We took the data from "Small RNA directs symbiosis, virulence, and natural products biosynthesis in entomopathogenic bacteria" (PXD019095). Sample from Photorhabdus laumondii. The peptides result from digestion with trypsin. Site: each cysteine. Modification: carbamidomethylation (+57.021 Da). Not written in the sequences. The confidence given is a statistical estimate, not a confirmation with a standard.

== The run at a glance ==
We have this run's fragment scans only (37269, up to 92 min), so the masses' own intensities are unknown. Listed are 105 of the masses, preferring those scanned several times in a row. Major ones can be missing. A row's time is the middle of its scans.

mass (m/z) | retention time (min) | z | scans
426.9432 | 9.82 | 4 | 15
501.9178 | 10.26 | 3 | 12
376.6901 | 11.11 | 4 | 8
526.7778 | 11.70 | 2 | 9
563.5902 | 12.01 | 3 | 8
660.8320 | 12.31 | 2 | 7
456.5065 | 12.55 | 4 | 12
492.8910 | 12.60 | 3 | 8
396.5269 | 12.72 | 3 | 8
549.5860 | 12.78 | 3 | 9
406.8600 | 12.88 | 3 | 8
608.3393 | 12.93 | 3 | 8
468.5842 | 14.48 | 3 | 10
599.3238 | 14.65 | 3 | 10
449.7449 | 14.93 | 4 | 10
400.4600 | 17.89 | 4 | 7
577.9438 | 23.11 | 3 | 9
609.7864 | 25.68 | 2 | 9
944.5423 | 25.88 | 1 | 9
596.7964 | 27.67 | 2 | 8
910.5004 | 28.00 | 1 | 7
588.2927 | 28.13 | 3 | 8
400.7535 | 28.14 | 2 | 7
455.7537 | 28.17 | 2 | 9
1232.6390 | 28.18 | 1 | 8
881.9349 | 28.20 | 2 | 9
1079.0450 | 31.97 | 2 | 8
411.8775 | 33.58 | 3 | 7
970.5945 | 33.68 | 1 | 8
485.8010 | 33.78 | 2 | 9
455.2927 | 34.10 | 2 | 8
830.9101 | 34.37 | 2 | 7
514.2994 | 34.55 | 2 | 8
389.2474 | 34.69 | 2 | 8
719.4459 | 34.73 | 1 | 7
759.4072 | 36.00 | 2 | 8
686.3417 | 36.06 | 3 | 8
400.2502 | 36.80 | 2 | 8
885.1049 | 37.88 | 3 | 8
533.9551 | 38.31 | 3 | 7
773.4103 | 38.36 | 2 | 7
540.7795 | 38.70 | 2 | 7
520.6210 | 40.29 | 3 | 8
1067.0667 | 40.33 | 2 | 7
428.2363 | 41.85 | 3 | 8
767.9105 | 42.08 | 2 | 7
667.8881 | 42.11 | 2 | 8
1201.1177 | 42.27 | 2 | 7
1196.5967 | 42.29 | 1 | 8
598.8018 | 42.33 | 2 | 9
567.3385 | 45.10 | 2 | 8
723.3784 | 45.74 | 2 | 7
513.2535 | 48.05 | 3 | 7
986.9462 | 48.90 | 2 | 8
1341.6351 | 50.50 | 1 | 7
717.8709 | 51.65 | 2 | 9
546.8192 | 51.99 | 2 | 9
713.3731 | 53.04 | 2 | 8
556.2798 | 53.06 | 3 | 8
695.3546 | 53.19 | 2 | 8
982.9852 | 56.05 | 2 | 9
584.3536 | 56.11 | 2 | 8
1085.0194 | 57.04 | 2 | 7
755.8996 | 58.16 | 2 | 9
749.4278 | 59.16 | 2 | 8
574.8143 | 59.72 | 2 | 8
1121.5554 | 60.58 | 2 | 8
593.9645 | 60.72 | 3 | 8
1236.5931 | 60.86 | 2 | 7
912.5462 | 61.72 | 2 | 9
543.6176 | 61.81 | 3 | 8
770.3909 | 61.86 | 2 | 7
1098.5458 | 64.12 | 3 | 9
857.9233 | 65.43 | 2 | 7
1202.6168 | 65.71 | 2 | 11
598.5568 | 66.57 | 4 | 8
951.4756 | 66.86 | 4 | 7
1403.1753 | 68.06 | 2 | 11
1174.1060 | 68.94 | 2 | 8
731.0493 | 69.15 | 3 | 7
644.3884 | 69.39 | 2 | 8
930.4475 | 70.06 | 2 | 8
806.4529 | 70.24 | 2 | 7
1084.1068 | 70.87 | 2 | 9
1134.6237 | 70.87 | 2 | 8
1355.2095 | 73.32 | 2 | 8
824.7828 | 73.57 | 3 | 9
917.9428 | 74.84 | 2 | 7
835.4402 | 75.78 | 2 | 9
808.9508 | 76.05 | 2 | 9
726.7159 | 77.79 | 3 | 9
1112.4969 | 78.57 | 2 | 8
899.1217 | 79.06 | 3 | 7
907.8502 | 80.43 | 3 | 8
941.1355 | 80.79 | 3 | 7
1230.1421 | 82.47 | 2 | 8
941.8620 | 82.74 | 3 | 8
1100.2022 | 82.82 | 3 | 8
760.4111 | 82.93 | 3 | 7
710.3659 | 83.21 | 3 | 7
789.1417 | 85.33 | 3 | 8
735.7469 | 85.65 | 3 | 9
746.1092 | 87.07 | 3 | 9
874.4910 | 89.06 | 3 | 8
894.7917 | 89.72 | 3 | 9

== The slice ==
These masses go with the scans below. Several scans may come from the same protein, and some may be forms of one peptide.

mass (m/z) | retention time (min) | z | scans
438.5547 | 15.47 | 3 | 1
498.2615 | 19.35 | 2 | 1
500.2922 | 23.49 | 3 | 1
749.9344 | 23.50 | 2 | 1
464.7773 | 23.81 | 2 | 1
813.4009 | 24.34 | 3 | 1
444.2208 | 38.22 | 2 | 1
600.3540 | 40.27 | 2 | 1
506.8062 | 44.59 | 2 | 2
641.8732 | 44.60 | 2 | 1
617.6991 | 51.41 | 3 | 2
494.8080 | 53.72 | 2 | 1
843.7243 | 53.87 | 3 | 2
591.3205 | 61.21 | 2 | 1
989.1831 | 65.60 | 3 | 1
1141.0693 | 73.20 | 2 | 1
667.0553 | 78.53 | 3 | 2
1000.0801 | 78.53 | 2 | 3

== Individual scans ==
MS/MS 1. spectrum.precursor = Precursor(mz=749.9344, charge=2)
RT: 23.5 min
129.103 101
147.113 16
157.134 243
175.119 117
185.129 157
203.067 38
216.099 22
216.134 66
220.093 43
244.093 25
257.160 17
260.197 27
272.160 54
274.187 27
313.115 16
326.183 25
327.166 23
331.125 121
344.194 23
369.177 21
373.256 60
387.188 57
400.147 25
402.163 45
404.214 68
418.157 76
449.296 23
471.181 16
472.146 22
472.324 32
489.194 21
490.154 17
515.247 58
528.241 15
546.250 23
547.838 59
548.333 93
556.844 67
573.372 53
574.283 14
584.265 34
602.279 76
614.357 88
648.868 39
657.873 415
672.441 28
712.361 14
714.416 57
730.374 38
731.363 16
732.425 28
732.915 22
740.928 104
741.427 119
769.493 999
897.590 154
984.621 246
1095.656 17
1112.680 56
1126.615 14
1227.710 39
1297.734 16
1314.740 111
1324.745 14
Top hit: AISDQSKPVTVVVR, 99%
From: Phage tail protein (GPY51_16900, A0A6L9JRR2)
Identified fragments: a2 at 157.13 | y1 at 175.12 | b2 at 185.13 | internal SD at 203.07 | internal QS at 216.10 | internal SK at 216.13 | internal DQ at 244.09 | y2-17 at 257.16 | b3 at 272.16 | y2 at 274.19 | internal SDQ-18 at 313.12 | internal QSK-18 at 326.18 | internal SDQ at 331.13 | internal QSK at 344.19 | b4-18 at 369.18 | y3 at 373.26 | b4 at 387.19 | internal SDQS at 418.16 | y8^2 at 449.30 | y4 at 472.32 | b5 at 515.25 | y10-18^2 at 547.84 | y10-17^2 at 548.33 | y10^2 at 556.84 | y5 at 573.37 | a6 at 574.28 | b6-18 at 584.27 | b6 at 602.28 | y11^2 at 614.36 | y12-18^2 at 648.87 | y12^2 at 657.87 | y6 at 672.44 | b7-18 at 712.36 | y13^2 at 714.42 | b7 at 730.37 | parent-18^2 at 740.93 | parent-17^2 at 741.43 | y7 at 769.49 | y8 at 897.59 | y9 at 984.62 | y10-17 at 1095.66 | y10 at 1112.68 | b11 at 1126.62 | y11 at 1227.71 | y12 at 1314.74 | b13 at 1324.75

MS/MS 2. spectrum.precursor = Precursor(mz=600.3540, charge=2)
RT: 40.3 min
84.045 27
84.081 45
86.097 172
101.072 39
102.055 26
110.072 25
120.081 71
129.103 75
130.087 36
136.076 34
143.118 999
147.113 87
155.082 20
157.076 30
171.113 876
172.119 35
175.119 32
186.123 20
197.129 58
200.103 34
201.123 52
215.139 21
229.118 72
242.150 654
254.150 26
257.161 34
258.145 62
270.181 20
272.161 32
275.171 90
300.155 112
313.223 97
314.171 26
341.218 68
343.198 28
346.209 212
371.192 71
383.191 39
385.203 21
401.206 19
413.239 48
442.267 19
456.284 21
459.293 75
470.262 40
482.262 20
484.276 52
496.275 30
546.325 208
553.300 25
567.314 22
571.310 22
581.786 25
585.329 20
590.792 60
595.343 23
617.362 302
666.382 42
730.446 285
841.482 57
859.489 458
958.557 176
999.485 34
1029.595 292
Top hit: AVAVELASIAQK, 99%
From: Phage tail protein (GPY51_16900, A0A6L9JRR2)
Identified fragments: imm E-18 at 84.05 | imm K-17 at 84.08 | imm L/I at 86.10 | imm Q at 101.07 | imm E at 102.06 | y1-18 at 129.10 | y1-17 at 130.09 | a2 at 143.12 | y1 at 147.11 | b2 at 171.11 | b2 M+1 at 172.12 | internal AQ at 200.10 | internal SI at 201.12 | internal VE at 229.12 | b3 at 242.15 | internal LAS-18 at 254.15 | y2-18 at 257.16 | y2-17 at 258.15 | internal VAV at 270.18 | internal LAS at 272.16 | y2 at 275.17 | internal AVE at 300.16 | a4 at 313.22 | internal ELA at 314.17 | b4 at 341.22 | internal ASIA at 343.20 | y3 at 346.21 | internal ELAS at 401.21 | internal AVEL at 413.24 | y4-17 at 442.27 | y4 at 459.29 | b5 at 470.26 | y5 at 546.33 | y6 at 617.36 | y7 at 730.45 | y8-18 at 841.48 | y8 at 859.49 | y9 at 958.56 | y10 at 1029.60

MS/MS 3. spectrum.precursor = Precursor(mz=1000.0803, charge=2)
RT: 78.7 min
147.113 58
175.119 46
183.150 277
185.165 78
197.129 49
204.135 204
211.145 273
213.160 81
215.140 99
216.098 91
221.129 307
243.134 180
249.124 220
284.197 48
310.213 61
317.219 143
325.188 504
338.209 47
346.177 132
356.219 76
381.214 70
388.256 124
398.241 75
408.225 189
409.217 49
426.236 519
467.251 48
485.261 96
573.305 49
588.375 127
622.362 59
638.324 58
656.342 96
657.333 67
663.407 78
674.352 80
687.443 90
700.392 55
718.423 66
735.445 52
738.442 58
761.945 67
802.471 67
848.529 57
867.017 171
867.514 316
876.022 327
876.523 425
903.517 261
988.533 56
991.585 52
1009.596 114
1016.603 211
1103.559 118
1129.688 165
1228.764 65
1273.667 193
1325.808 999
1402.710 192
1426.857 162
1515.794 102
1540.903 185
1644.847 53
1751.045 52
Top hit: TFPLNTPVLITDVSLAIGK, 99%
From: Phage tail protein (GPY51_16900, A0A6L9JRR2)
Identified fragments: y1 at 147.11 | internal PL-28 at 183.15 | internal VL-28 at 185.17 | internal PV at 197.13 | y2 at 204.14 | internal PL at 211.15 | internal VL at 213.16 | internal IT at 215.14 | internal NT at 216.10 | a2 at 221.13 | b2 at 249.12 | internal PVL at 310.21 | y3 at 317.22 | internal PLN at 325.19 | b3 at 346.18 | y4 at 388.26 | internal PLNT at 426.24 | b5 at 573.31 | y6 at 588.38 | internal PLNTPV at 622.36 | b6-18 at 656.34 | b6-17 at 657.33 | y13^2 at 663.41 | b6 at 674.35 | y7 at 687.44 | y15-18^2 at 761.95 | y8 at 802.47 | y17-18^2 at 867.02 | y17-17^2 at 867.51 | y17^2 at 876.02 | y17^2 M+1 at 876.52 | y9 at 903.52 | y10 at 1016.60 | y11 at 1129.69 | y12 at 1228.76 | y13 at 1325.81 | y14 at 1426.86 | y15 at 1540.90 | y17 at 1751.05

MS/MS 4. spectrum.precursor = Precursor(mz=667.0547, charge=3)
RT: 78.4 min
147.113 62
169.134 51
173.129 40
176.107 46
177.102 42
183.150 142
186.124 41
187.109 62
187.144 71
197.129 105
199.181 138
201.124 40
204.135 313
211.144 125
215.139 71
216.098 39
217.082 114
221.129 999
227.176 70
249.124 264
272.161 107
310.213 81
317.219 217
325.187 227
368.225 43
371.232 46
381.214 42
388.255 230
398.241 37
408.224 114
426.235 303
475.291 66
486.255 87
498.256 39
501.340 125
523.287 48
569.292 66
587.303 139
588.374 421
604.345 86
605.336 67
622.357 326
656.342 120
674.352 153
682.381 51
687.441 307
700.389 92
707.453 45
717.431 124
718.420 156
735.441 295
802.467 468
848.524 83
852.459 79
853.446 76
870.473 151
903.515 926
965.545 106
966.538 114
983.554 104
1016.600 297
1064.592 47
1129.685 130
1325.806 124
Same neutral mass as scan 3, in a different charge state and at about the same time. Recurring here: scan 3's y4, y6, y7, y8, y9, y10, y11 and y13.
Top hit: TFPLNTPVLITDVSLAIGK, 99%
From: Phage tail protein (GPY51_16900, A0A6L9JRR2)
Identified fragments: y1 at 147.11 | internal PV-28 at 169.13 | internal SL-28 at 173.13 | internal PL-28 at 183.15 | y2-18 at 186.12 | y2-17 at 187.11 | internal IT-28 at 187.14 | internal PV at 197.13 | internal LI-28 at 199.18 | internal SL at 201.12 | y2 at 204.14 | internal PL at 211.14 | internal IT at 215.14 | internal NT at 216.10 | internal TD at 217.08 | a2 at 221.13 | internal LI at 227.18 | b2 at 249.12 | internal SLA at 272.16 | internal PVL at 310.21 | y3 at 317.22 | internal PLN at 325.19 | y4-17 at 371.23 | y4 at 388.26 | internal PLNT at 426.24 | y5 at 501.34 | internal PLNTP at 523.29 | y6 at 588.37 | internal PLNTPV at 622.36 | b6-18 at 656.34 | b6 at 674.35 | y7 at 687.44 | y8 at 802.47 | b8-18 at 852.46 | b8-17 at 853.45 | b8 at 870.47 | y9 at 903.52 | b9-18 at 965.55 | b9-17 at 966.54 | b9 at 983.55 | y10 at 1016.60 | y11 at 1129.69 | y13 at 1325.81

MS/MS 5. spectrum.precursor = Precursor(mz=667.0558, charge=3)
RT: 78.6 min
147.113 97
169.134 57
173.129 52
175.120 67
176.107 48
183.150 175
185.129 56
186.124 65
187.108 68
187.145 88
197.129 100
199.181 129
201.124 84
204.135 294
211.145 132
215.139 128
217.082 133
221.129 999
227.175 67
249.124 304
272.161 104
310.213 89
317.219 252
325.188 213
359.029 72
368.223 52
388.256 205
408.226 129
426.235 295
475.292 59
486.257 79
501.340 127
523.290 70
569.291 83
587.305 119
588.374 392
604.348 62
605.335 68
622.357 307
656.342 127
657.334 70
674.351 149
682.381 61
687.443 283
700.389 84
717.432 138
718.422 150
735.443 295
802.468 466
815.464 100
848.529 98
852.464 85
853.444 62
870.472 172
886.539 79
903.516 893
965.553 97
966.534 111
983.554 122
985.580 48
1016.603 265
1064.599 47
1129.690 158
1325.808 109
The same neutral mass as scan 3, in a different charge state and at about the same time. The peaks in common include scan 3's y4, y6, y7, y8, y9, y10, y11 and y13.
Top hit: TFPLNTPVLITDVSLAIGK, 99%
From: Phage tail protein (GPY51_16900, A0A6L9JRR2)
Identified fragments: y1 at 147.11 | internal PV-28 at 169.13 | internal SL-28 at 173.13 | internal PL-28 at 183.15 | internal LA at 185.13 | y2-18 at 186.12 | y2-17 at 187.11 | internal IT-28 at 187.15 | internal PV at 197.13 | internal LI-28 at 199.18 | internal SL at 201.12 | y2 at 204.14 | internal PL at 211.15 | internal IT at 215.14 | internal TD at 217.08 | a2 at 221.13 | internal LI at 227.18 | b2 at 249.12 | internal SLA at 272.16 | internal PVL at 310.21 | y3 at 317.22 | internal PLN at 325.19 | y4 at 388.26 | internal PLNT at 426.24 | y5 at 501.34 | internal PLNTP at 523.29 | y6 at 588.37 | internal PLNTPV at 622.36 | b6-18 at 656.34 | b6-18 M+1 at 657.33 | b6 at 674.35 | y7 at 687.44 | y8 at 802.47 | b8-18 at 852.46 | b8-17 at 853.44 | b8 at 870.47 | y9 at 903.52 | b9-18 at 965.55 | b9-17 at 966.53 | b9 at 983.55 | y10 at 1016.60 | y11 at 1129.69 | y13 at 1325.81

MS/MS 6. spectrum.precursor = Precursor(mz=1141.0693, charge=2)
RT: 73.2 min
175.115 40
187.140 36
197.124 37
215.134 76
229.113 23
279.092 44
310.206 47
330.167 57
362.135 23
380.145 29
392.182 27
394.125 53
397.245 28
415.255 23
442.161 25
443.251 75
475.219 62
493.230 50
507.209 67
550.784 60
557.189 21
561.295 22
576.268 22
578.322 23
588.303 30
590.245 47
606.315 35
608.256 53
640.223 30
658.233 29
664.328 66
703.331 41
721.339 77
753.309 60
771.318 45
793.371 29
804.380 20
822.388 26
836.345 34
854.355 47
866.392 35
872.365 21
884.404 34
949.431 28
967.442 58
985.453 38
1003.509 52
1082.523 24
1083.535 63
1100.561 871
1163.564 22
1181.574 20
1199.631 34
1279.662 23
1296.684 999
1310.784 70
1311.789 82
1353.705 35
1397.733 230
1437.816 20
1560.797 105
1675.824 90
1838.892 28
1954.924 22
Top hit: LTLDYDYTPVPPLENMMLR, 99%
From: Phage tail protein (GPY51_16900, A0A6L9JRR2)
Identified fragments: internal TLD at 330.17 | internal DYT-18 at 362.14 | internal DYT at 380.15 | internal LDY at 392.18 | internal DYD at 394.13 | a4 at 415.26 | internal YDY at 442.16 | b4 at 443.25 | internal TLDY at 493.23 | internal LDYD at 507.21 | y9^2 at 550.78 | internal DYDY at 557.19 | a5 at 578.32 | b5-18 at 588.30 | b5 at 606.32 | y5 at 664.33 | b6-18 at 703.33 | b6 at 721.34 | y6 at 793.37 | b7-18 at 866.39 | b7 at 884.40 | b8-18 at 967.44 | b8 at 985.45 | y8 at 1003.51 | y9-17 at 1083.54 | y9 at 1100.56 | b10-18 at 1163.56 | b10 at 1181.57 | y10 at 1199.63 | y11-17 at 1279.66 | y11 at 1296.68 | y12 at 1397.73 | y13 at 1560.80 | y14 at 1675.82 | y15 at 1838.89

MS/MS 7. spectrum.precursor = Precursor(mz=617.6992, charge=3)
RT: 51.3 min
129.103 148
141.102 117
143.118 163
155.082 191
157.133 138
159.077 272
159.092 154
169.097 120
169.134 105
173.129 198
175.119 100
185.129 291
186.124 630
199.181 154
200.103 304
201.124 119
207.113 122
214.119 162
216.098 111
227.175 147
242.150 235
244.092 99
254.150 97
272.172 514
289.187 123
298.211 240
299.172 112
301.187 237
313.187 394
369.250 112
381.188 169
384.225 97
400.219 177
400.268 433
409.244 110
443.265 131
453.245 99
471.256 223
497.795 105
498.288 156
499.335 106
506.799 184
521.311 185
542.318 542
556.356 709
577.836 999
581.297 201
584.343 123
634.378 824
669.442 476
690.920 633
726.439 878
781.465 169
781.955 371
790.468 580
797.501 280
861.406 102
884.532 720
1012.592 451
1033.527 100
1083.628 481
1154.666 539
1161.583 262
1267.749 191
Top hit: TGIQALLAAQSQLGVKPR, 99%
From: Phage tail protein (GPY51_16900, A0A6L9JRR2)
Identified fragments: internal AL-28 at 157.13 | b2 at 159.08 | y1 at 175.12 | internal AL at 185.13 | internal LL-28 at 199.18 | internal QA at 200.10 | internal QS at 216.10 | internal LL at 227.18 | internal IQ at 242.15 | b3-18 at 254.15 | y2 at 272.17 | internal ALL at 298.21 | internal GIQ at 299.17 | internal IQA at 313.19 | internal ALLA at 369.25 | internal LAAQ at 384.23 | b4 at 400.22 | y3 at 400.27 | a5 at 443.27 | b5-18 at 453.25 | b5 at 471.26 | y9-18^2 at 497.80 | y9-17^2 at 498.29 | y4 at 499.34 | y9^2 at 506.80 | y10^2 at 542.32 | y5 at 556.36 | y11^2 at 577.84 | b6 at 584.34 | y12^2 at 634.38 | y6 at 669.44 | y13^2 at 690.92 | y14^2 at 726.44 | b16-18^2 at 781.47 | b16-17^2 at 781.96 | b16^2 at 790.47 | y7 at 797.50 | y8 at 884.53 | y9 at 1012.59 | y10 at 1083.63 | y11 at 1154.67 | y12 at 1267.75

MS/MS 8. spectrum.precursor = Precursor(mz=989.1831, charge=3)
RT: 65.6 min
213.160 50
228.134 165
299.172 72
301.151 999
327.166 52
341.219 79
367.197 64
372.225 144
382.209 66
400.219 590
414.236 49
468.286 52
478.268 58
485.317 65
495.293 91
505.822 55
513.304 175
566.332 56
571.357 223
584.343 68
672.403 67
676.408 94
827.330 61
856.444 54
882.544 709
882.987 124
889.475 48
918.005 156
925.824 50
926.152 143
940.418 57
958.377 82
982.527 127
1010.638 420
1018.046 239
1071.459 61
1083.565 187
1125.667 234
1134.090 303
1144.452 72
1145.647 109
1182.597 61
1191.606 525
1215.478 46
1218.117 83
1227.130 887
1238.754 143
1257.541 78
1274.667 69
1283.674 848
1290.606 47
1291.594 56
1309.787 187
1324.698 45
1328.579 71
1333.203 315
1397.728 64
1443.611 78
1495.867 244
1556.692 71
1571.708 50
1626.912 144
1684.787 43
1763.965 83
Top hit: TAQVLADTMAEAHMWAIDKPLTPSLVR, 99%
From: Phage tail protein (GPY51_16900, A0A6L9JRR2)
Identified fragments: internal VL at 213.16 | internal QV at 228.13 | internal AQV at 299.17 | b3 at 301.15 | internal QVL at 341.22 | a4 at 372.23 | b4-18 at 382.21 | b4 at 400.22 | a5 at 485.32 | b5-18 at 495.29 | y9^2 at 505.82 | b5 at 513.30 | b6-18 at 566.33 | y5 at 571.36 | b6 at 584.34 | y6 at 672.40 | y8 at 882.54 | y16^2 at 918.01 | y17^2 at 982.53 | y9 at 1010.64 | y18^2 at 1018.05 | y19^2 at 1083.57 | y10 at 1125.67 | y20^2 at 1134.09 | y21-18^2 at 1182.60 | y21^2 at 1191.61 | y22-18^2 at 1218.12 | y22^2 at 1227.13 | y11 at 1238.75 | y23-18^2 at 1274.67 | y23^2 at 1283.67 | y12 at 1309.79 | y24^2 at 1333.20 | y13 at 1495.87 | y14 at 1626.91 | y15 at 1763.97

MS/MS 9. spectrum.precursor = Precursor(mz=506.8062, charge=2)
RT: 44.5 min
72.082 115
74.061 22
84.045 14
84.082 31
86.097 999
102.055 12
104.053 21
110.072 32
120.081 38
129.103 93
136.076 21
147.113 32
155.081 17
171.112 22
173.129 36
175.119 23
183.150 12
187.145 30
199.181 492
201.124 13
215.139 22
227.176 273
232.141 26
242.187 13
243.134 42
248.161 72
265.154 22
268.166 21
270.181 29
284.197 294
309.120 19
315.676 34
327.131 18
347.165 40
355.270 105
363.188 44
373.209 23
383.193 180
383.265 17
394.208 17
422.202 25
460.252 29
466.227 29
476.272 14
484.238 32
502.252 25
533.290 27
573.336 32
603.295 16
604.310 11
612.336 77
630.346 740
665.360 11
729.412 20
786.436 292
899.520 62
Top hit: ILGVPGLDTK, 99%
From: Phage tail protein (GPY51_16900, A0A6L9JRR2)
Identified fragments: imm V at 72.08 | imm T at 74.06 | imm K-17 at 84.08 | imm L/I at 86.10 | y1-18 at 129.10 | y1 at 147.11 | internal PG at 155.08 | internal LG at 171.11 | a2 at 199.18 | b2 at 227.18 | y2 at 248.16 | internal PGL at 268.17 | internal LGV at 270.18 | b3 at 284.20 | y6^2 at 315.68 | a4 at 355.27 | y3 at 363.19 | internal PGLD at 383.19 | b4 at 383.27 | y4 at 476.27 | internal PGLDT at 484.24 | y5 at 533.29 | y6-18 at 612.34 | y6 at 630.35 | y7 at 729.41 | y8 at 786.44 | y9 at 899.52

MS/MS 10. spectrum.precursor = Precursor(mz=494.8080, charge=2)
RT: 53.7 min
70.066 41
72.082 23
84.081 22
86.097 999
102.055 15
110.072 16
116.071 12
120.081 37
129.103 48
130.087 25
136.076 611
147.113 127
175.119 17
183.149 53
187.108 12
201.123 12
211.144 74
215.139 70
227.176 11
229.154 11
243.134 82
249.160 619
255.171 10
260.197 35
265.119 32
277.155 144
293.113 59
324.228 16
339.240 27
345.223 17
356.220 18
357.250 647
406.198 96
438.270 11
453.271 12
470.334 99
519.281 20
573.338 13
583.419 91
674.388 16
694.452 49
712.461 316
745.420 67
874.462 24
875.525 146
Top hit: LYELLPLK, 99%
From: Protein-tyrosine-phosphatase (GPY51_17925, A0A6L9JMX3)
Identified fragments: imm P at 70.07 | imm K-17 at 84.08 | imm L/I at 86.10 | imm E at 102.06 | y1-18 at 129.10 | y1-17 at 130.09 | imm Y at 136.08 | y1 at 147.11 | internal LP-28 at 183.15 | internal LP at 211.14 | internal EL-28 at 215.14 | internal LL at 227.18 | internal EL at 243.13 | a2 at 249.16 | y2 at 260.20 | internal YE-28 at 265.12 | b2 at 277.16 | internal YE at 293.11 | internal LLP at 324.23 | y3-18 at 339.24 | internal ELL at 356.22 | y3 at 357.25 | b3 at 406.20 | y7^2 at 438.27 | internal ELLP at 453.27 | y4 at 470.33 | b4 at 519.28 | y5 at 583.42 | y6-18 at 694.45 | y6 at 712.46 | y7 at 875.53

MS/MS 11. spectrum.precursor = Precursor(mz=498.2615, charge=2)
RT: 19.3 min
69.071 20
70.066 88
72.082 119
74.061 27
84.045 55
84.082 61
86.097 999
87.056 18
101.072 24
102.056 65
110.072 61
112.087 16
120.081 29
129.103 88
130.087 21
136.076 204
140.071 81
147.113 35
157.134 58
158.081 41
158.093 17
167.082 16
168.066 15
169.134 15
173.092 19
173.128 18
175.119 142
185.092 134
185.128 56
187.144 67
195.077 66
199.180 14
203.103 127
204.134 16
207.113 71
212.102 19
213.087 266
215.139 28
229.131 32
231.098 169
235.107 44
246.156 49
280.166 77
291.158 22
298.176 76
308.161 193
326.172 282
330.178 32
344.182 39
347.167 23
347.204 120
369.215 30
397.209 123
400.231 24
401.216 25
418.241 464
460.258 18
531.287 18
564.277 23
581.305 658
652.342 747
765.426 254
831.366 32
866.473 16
Top hit: ETIAYATAR, 99%
From: Phage tail protein (GPY51_16900, A0A6L9JRR2)
Identified fragments: imm T at 74.06 | imm E-18 at 84.05 | imm L/I at 86.10 | a1 at 102.06 | imm R-17 at 112.09 | imm Y at 136.08 | internal IA-28 at 157.13 | y1-17 at 158.09 | internal AT at 173.09 | y1 at 175.12 | internal IA at 185.13 | internal TI-28 at 187.14 | a2 at 203.10 | internal AY-28 at 207.11 | b2-18 at 213.09 | internal TI at 215.14 | y2-17 at 229.13 | b2 at 231.10 | internal AY at 235.11 | y2 at 246.16 | y5^2 at 291.16 | b3-18 at 326.17 | y3-17 at 330.18 | b3 at 344.18 | y3 at 347.20 | b4-18 at 397.21 | y4-18 at 400.23 | y4-17 at 401.22 | y4 at 418.24 | y5-17 at 564.28 | y5 at 581.31 | y6 at 652.34 | y7 at 765.43 | y8 at 866.47

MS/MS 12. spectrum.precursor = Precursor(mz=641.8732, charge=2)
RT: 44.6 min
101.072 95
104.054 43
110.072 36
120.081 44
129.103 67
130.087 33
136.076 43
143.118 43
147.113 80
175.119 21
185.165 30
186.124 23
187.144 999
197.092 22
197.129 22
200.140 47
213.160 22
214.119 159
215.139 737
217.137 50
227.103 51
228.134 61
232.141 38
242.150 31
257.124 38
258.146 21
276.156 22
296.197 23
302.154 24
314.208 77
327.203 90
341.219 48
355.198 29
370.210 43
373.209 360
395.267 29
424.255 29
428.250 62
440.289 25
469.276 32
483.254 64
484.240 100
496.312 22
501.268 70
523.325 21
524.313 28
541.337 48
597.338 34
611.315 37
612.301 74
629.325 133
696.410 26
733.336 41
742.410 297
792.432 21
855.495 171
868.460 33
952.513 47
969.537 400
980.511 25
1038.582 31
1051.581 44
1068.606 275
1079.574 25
Top hit: TLVNLLQQPEK, 99%
From: Protein-tyrosine-phosphatase (GPY51_17925, A0A6L9JMX3)
Identified fragments: imm Q at 101.07 | y1-18 at 129.10 | y1-17 at 130.09 | y1 at 147.11 | internal LV-28 at 185.17 | internal VN-28 at 186.12 | a2 at 187.14 | b2-18 at 197.13 | internal NL-28 at 200.14 | internal LV at 213.16 | internal VN at 214.12 | b2 at 215.14 | internal PE at 227.10 | internal NL at 228.13 | internal LQ at 242.15 | internal QQ at 257.12 | y2-18 at 258.15 | y2 at 276.16 | b3-18 at 296.20 | b3 at 314.21 | internal LVN at 327.20 | internal NLL at 341.22 | y3-18 at 355.20 | internal LQQ at 370.21 | y3 at 373.21 | b4 at 428.25 | internal LVNL at 440.29 | internal NLLQ at 469.28 | y4-18 at 483.25 | y4-17 at 484.24 | y4 at 501.27 | b5-18 at 523.33 | b5-17 at 524.31 | b5 at 541.34 | y5-18 at 611.32 | y5-17 at 612.30 | y5 at 629.33 | y6 at 742.41 | y7 at 855.50 | y8-17 at 952.51 | y8 at 969.54 | y9-17 at 1051.58 | y9 at 1068.61

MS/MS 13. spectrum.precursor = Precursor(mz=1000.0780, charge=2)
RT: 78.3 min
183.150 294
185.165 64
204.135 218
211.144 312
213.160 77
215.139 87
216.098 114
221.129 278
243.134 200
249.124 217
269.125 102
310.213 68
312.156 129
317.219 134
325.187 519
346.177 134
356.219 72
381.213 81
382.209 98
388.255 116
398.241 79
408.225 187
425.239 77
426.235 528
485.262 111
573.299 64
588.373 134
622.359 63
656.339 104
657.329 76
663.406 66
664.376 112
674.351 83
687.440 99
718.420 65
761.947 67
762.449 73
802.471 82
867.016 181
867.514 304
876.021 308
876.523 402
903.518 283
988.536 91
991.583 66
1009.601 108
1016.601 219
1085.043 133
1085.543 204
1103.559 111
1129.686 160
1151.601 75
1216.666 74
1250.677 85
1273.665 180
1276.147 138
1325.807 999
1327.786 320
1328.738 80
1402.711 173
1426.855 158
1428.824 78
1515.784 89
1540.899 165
The same neutral mass as scan 4, in a different charge state and at about the same time. Recurring here: scan 4's y4, y6, y7, y8, y9, y10, y11 and y13.
Top hit: TFPLNTPVLITDVSLAIGK, 99%
From: Phage tail protein (GPY51_16900, A0A6L9JRR2)
Identified fragments: internal PL-28 at 183.15 | internal VL-28 at 185.17 | y2 at 204.14 | internal PL at 211.14 | internal VL at 213.16 | internal IT at 215.14 | internal NT at 216.10 | a2 at 221.13 | b2 at 249.12 | internal PVL at 310.21 | y3 at 317.22 | internal PLN at 325.19 | b3 at 346.18 | y4 at 388.26 | internal PLNT at 426.24 | b5 at 573.30 | y6 at 588.37 | internal PLNTPV at 622.36 | b6-18 at 656.34 | b6-17 at 657.33 | y13^2 at 663.41 | b6 at 674.35 | y7 at 687.44 | y15-18^2 at 761.95 | y15-18^2 M+1 at 762.45 | y8 at 802.47 | y17-18^2 at 867.02 | y17-17^2 at 867.51 | y17^2 at 876.02 | y17^2 M+1 at 876.52 | y9 at 903.52 | y10 at 1016.60 | y11 at 1129.69 | y13 at 1325.81 | y14 at 1426.86 | y15 at 1540.90

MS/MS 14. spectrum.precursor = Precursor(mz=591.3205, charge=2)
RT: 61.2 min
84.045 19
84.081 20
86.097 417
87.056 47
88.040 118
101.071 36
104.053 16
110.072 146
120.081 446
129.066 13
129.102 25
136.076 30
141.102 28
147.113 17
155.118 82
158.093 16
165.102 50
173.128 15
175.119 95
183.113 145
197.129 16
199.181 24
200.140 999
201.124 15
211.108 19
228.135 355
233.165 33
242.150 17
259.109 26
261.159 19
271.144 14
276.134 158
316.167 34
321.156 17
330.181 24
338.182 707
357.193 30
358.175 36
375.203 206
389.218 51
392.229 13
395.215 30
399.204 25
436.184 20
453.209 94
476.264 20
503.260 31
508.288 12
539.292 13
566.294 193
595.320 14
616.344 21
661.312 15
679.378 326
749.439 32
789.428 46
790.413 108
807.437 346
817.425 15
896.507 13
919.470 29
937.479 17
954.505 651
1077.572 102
Top hit: NLFQIIDYR, 99%
From: Protein-tyrosine-phosphatase (GPY51_17925, A0A6L9JMX3)
Identified fragments: imm Q-17 at 84.05 | imm L/I at 86.10 | a1 at 87.06 | imm D at 88.04 | imm Q at 101.07 | imm F at 120.08 | imm Y at 136.08 | y1-17 at 158.09 | y1 at 175.12 | a2 at 200.14 | b2-17 at 211.11 | b2 at 228.14 | internal LF-28 at 233.17 | internal QI at 242.15 | internal LF at 261.16 | internal FQ at 276.13 | y2-17 at 321.16 | y2 at 338.18 | b3-18 at 357.19 | b3-17 at 358.18 | b3 at 375.20 | internal LFQ at 389.22 | y6-18^2 at 395.22 | y3-17 at 436.18 | y3 at 453.21 | b4 at 503.26 | y4 at 566.29 | b5 at 616.34 | y5 at 679.38 | y6-18 at 789.43 | y6-17 at 790.41 | y6 at 807.44 | y7-17 at 937.48 | y7 at 954.51

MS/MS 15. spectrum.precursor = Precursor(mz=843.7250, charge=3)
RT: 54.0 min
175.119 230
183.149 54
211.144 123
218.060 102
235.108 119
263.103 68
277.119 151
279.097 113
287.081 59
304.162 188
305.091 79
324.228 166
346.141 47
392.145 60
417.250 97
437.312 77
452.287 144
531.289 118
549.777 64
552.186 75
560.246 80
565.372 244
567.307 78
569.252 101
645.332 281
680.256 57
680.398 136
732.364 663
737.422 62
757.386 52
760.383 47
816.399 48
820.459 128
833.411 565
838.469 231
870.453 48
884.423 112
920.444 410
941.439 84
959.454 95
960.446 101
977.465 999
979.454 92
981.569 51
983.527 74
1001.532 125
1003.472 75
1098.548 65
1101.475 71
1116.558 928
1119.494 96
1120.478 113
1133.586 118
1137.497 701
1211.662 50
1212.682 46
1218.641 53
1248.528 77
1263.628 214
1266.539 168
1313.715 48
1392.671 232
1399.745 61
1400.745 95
Top hit: unknown

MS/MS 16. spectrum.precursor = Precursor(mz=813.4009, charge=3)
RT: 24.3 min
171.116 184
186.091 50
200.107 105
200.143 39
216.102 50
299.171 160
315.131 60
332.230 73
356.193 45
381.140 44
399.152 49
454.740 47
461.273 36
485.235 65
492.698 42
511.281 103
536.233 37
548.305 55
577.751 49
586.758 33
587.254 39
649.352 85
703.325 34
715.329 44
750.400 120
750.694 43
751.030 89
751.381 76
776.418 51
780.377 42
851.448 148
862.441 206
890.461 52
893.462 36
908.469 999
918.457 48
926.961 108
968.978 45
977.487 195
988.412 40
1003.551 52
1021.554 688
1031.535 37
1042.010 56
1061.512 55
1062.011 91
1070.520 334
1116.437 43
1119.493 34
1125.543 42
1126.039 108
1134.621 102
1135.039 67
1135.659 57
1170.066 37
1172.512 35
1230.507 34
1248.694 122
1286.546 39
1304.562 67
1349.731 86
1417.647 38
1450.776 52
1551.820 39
Top hit: VAQGETEGDTTTNIIGTTTSEGKK, 99%
From: Phage tail protein (GPY51_16900, A0A6L9JRR2)
Identified fragments: internal IG at 171.12 | internal QG at 186.09 | internal AQ at 200.11 | internal TN at 216.10 | b3 at 299.17 | internal QGE at 315.13 | y3 at 332.23 | b4 at 356.19 | y9^2 at 454.74 | y4 at 461.27 | b5 at 485.24 | y10^2 at 511.28 | y5 at 548.31 | y6 at 649.35 | b7 at 715.33 | y7 at 750.40 | y15^2 at 776.42 | y23^3 at 780.38 | y8 at 851.45 | y17^2 at 862.44 | y9-18 at 890.46 | y9 at 908.47 | y18-17^2 at 918.46 | y18^2 at 926.96 | y19-17^2 at 968.98 | y19^2 at 977.49 | y10-18 at 1003.55 | y10 at 1021.55 | y20^2 at 1042.01 | y21-18^2 at 1061.51 | y21-17^2 at 1062.01 | y21^2 at 1070.52 | y22-18^2 at 1125.54 | y22-17^2 at 1126.04 | y23^2 at 1170.07 | b12-18 at 1172.51 | b13-18 at 1286.55 | b13 at 1304.56 | y13 at 1349.73 | b14 at 1417.65 | y14 at 1450.78 | y15 at 1551.82

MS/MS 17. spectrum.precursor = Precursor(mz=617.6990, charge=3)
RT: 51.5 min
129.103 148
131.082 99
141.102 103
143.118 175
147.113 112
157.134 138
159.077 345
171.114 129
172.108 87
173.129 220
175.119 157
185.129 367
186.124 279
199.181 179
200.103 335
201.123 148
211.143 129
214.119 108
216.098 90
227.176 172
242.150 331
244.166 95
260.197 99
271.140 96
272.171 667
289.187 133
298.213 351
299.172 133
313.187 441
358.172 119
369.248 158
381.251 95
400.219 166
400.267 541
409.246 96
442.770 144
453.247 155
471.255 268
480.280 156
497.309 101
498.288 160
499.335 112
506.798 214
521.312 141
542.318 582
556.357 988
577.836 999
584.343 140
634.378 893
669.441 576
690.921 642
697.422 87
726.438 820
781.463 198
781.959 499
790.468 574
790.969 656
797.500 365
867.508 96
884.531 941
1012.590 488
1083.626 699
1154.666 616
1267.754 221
The same precursor as scan 7 and at about the same time. Shared peaks include scan 7's y10, y10^2, y11, y11^2, y12, y12^2, y13^2 and y14^2.
Top hit: TGIQALLAAQSQLGVKPR, 99%
From: Phage tail protein (GPY51_16900, A0A6L9JRR2)
Identified fragments: a2 at 131.08 | internal GI-28 at 143.12 | internal AL-28 at 157.13 | b2 at 159.08 | internal GI at 171.11 | internal QA-28 at 172.11 | y1 at 175.12 | internal AL at 185.13 | internal LL-28 at 199.18 | internal QA at 200.10 | internal QS at 216.10 | internal LL at 227.18 | internal IQ at 242.15 | a3 at 244.17 | internal AAQ at 271.14 | internal ALL at 298.21 | internal GIQ at 299.17 | internal IQA at 313.19 | internal AAQS at 358.17 | internal ALLA at 369.25 | b4 at 400.22 | y3 at 400.27 | y8^2 at 442.77 | b5-18 at 453.25 | b5 at 471.26 | y9-17^2 at 498.29 | y4 at 499.34 | y9^2 at 506.80 | y10^2 at 542.32 | y5 at 556.36 | y11^2 at 577.84 | b6 at 584.34 | y12^2 at 634.38 | y6 at 669.44 | y13^2 at 690.92 | b7 at 697.42 | y14^2 at 726.44 | b16-18^2 at 781.46 | b16^2 at 790.47 | b16^2 M+1 at 790.97 | y7 at 797.50 | y8-17 at 867.51 | y8 at 884.53 | y9 at 1012.59 | y10 at 1083.63 | y11 at 1154.67 | y12 at 1267.75

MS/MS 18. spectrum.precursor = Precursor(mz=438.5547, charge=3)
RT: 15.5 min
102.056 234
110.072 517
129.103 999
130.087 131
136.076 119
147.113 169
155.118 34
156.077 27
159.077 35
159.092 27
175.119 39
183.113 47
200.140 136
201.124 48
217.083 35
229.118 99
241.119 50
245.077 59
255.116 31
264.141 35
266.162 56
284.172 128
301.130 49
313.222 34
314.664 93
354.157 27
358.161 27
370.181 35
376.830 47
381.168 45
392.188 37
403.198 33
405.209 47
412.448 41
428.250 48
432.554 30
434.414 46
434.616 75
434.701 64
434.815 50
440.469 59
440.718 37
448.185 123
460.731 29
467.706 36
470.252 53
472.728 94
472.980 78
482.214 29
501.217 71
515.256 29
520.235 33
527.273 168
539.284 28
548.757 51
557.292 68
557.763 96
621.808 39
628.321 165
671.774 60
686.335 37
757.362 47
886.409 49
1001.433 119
Top hit: AKIDEETGWHK, 99%
From: Phage tail protein (GPY51_16900, A0A6L9JRR2)
Identified fragments: imm E at 102.06 | imm H at 110.07 | y1-18 at 129.10 | y1-17 at 130.09 | y1 at 147.11 | internal TG at 159.08 | imm W at 159.09 | b2-17 at 183.11 | b2 at 200.14 | internal ID-28 at 201.12 | internal DE-28 at 217.08 | internal ID at 229.12 | internal DE at 245.08 | y4^2 at 264.14 | y2-18 at 266.16 | y2 at 284.17 | b3 at 313.22 | y5^2 at 314.66 | internal IDE at 358.16 | y6-18^2 at 370.18 | internal GWH at 381.17 | b4 at 428.25 | parent-18^3 at 432.55 | y7-18^2 at 434.70 | y3 at 470.25 | internal TGWH at 482.21 | y8^2 at 501.22 | y4 at 527.27 | b5-18 at 539.28 | y9-18^2 at 548.76 | b5 at 557.29 | y9^2 at 557.76 | y10^2 at 621.81 | y5 at 628.32 | b6 at 686.34 | y6 at 757.36 | y7 at 886.41 | y8 at 1001.43

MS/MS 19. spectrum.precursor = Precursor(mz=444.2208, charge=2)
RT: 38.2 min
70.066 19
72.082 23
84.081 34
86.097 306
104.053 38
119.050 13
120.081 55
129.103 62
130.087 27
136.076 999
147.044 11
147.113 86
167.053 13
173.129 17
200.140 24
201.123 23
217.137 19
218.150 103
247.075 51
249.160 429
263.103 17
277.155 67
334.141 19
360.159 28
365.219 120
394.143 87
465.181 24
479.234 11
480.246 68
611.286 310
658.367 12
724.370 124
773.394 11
Top hit: YLMDFAK, 99%
From: Phage tail protein (GPY51_16900, A0A6L9JRR2)
Identified fragments: imm K-17 at 84.08 | imm L/I at 86.10 | imm M at 104.05 | imm F at 120.08 | y1-18 at 129.10 | y1-17 at 130.09 | imm Y at 136.08 | y1 at 147.11 | y2-18 at 200.14 | y2-17 at 201.12 | y2 at 218.15 | internal MD at 247.08 | a2 at 249.16 | internal DF at 263.10 | b2 at 277.16 | internal DFA at 334.14 | internal LMD at 360.16 | y3 at 365.22 | internal MDF at 394.14 | internal MDFA at 465.18 | y4 at 480.25 | y5 at 611.29 | y6 at 724.37

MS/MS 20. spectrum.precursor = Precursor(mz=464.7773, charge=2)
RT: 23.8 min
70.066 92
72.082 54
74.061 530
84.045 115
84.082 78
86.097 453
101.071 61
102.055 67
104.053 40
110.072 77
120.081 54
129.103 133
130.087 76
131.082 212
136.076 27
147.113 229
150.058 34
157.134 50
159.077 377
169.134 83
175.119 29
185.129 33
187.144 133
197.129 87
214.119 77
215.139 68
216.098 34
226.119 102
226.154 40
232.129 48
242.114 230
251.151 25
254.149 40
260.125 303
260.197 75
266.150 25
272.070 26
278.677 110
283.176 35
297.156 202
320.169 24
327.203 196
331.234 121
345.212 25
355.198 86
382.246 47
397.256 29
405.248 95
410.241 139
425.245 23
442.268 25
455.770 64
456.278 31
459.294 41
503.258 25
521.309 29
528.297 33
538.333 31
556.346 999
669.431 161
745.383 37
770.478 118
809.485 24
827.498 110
Top hit: TGTLPQALK, 99%
From: Phage tail protein (GPY51_16900, A0A6L9JRR2)
Identified fragments: imm P at 70.07 | a1 at 74.06 | imm Q-17 at 84.05 | imm K-17 at 84.08 | imm L/I at 86.10 | imm Q at 101.07 | y1-18 at 129.10 | y1-17 at 130.09 | a2 at 131.08 | y1 at 147.11 | internal AL-28 at 157.13 | b2 at 159.08 | internal AL at 185.13 | internal TL-28 at 187.14 | internal TL-18 at 197.13 | internal TL at 215.14 | internal PQ at 226.12 | a3 at 232.13 | b3-18 at 242.11 | b3 at 260.13 | y2 at 260.20 | y5^2 at 278.68 | internal PQA at 297.16 | y3 at 331.23 | b4-18 at 355.20 | y8-18^2 at 405.25 | internal LPQA at 410.24 | y4-17 at 442.27 | parent-18^2 at 455.77 | parent-18^2 M+1 at 456.28 | y4 at 459.29 | y5 at 556.35 | y6 at 669.43 | y7 at 770.48 | y8-18 at 809.49 | y8 at 827.50

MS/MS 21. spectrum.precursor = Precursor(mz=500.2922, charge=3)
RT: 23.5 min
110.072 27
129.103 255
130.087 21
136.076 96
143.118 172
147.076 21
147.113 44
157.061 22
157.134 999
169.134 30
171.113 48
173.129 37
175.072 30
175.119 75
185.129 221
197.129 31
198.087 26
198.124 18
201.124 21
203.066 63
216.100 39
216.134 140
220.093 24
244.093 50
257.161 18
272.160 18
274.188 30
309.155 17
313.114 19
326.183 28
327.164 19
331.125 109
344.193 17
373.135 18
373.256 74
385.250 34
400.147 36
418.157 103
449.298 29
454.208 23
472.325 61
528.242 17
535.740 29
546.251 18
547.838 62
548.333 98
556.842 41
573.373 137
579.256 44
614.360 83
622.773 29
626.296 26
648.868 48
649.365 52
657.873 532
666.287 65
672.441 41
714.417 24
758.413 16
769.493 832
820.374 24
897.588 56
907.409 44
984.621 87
Same neutral mass as scan 1, in a different charge state and at about the same time. Recurring here: that scan's y7, y8, y8^2, y9, y10^2, y11^2, y12^2 and y13^2.
Top hit: AISDQSKPVTVVVR, 99%
From: Phage tail protein (GPY51_16900, A0A6L9JRR2)
Identified fragments: a2 at 157.13 | internal PV-28 at 169.13 | internal IS-28 at 173.13 | internal SD-28 at 175.07 | y1 at 175.12 | b2 at 185.13 | internal PV at 197.13 | internal QS-18 at 198.09 | internal SK-18 at 198.12 | internal IS at 201.12 | internal SD at 203.07 | internal QS at 216.10 | internal SK at 216.13 | internal DQ at 244.09 | y2-17 at 257.16 | b3 at 272.16 | y2 at 274.19 | internal SDQ-18 at 313.11 | internal QSK-18 at 326.18 | internal SDQ at 331.13 | internal QSK at 344.19 | y3 at 373.26 | y7^2 at 385.25 | internal SDQS at 418.16 | y8^2 at 449.30 | y4 at 472.33 | y10-18^2 at 547.84 | y10-17^2 at 548.33 | y10^2 at 556.84 | y5 at 573.37 | y11^2 at 614.36 | y12-18^2 at 648.87 | y12-17^2 at 649.37 | y12^2 at 657.87 | y6 at 672.44 | y13^2 at 714.42 | y7 at 769.49 | y8 at 897.59 | y9 at 984.62

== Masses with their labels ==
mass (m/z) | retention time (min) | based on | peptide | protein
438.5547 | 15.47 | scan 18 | AKIDEETGWHK | Phage tail protein (A0A6L9JRR2)
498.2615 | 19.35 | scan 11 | ETIAYATAR | Phage tail protein (A0A6L9JRR2)
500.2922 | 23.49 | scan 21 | AISDQSKPVTVVVR | Phage tail protein (A0A6L9JRR2)
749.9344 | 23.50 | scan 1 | AISDQSKPVTVVVR | Phage tail protein (A0A6L9JRR2)
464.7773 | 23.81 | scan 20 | TGTLPQALK | Phage tail protein (A0A6L9JRR2)
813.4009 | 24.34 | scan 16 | VAQGETEGDTTTNIIGTTTSEGKK | Phage tail protein (A0A6L9JRR2)
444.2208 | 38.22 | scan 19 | YLMDFAK | Phage tail protein (A0A6L9JRR2)
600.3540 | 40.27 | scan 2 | AVAVELASIAQK | Phage tail protein (A0A6L9JRR2)
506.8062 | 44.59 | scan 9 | ILGVPGLDTK | Phage tail protein (A0A6L9JRR2)
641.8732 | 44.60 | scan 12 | TLVNLLQQPEK | Protein-tyrosine-phosphatase (A0A6L9JMX3)
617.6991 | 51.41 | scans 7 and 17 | TGIQALLAAQSQLGVKPR | Phage tail protein (A0A6L9JRR2)
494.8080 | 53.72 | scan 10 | LYELLPLK | Protein-tyrosine-phosphatase (A0A6L9JMX3)
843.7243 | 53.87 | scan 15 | unassigned | -
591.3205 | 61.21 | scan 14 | NLFQIIDYR | Protein-tyrosine-phosphatase (A0A6L9JMX3)
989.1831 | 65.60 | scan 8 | TAQVLADTMAEAHMWAIDKPLTPSLVR | Phage tail protein (A0A6L9JRR2)
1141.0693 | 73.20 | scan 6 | LTLDYDYTPVPPLENMMLR | Phage tail protein (A0A6L9JRR2)
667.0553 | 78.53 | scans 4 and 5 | TFPLNTPVLITDVSLAIGK | Phage tail protein (A0A6L9JRR2)
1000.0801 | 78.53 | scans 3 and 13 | TFPLNTPVLITDVSLAIGK | Phage tail protein (A0A6L9JRR2)

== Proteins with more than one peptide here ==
- Scans 1, 2, 3, 4, 5, 6, 7, 8, 9, 11, 13, 16, 17, 18, 19, 20 and 21: 12 peptides of Phage tail protein (GPY51_16900, A0A6L9JRR2). These scans cover residues 42-60, 64-150, 197-205, 211-221, 288-314, 355-373 and 380-386 of its 390 residues.
- Scans 10, 12 and 14: 3 peptides of Protein-tyrosine-phosphatase (GPY51_17925, A0A6L9JMX3). These scans cover residues 60-68, 122-129 and 135-145 of its 260 residues.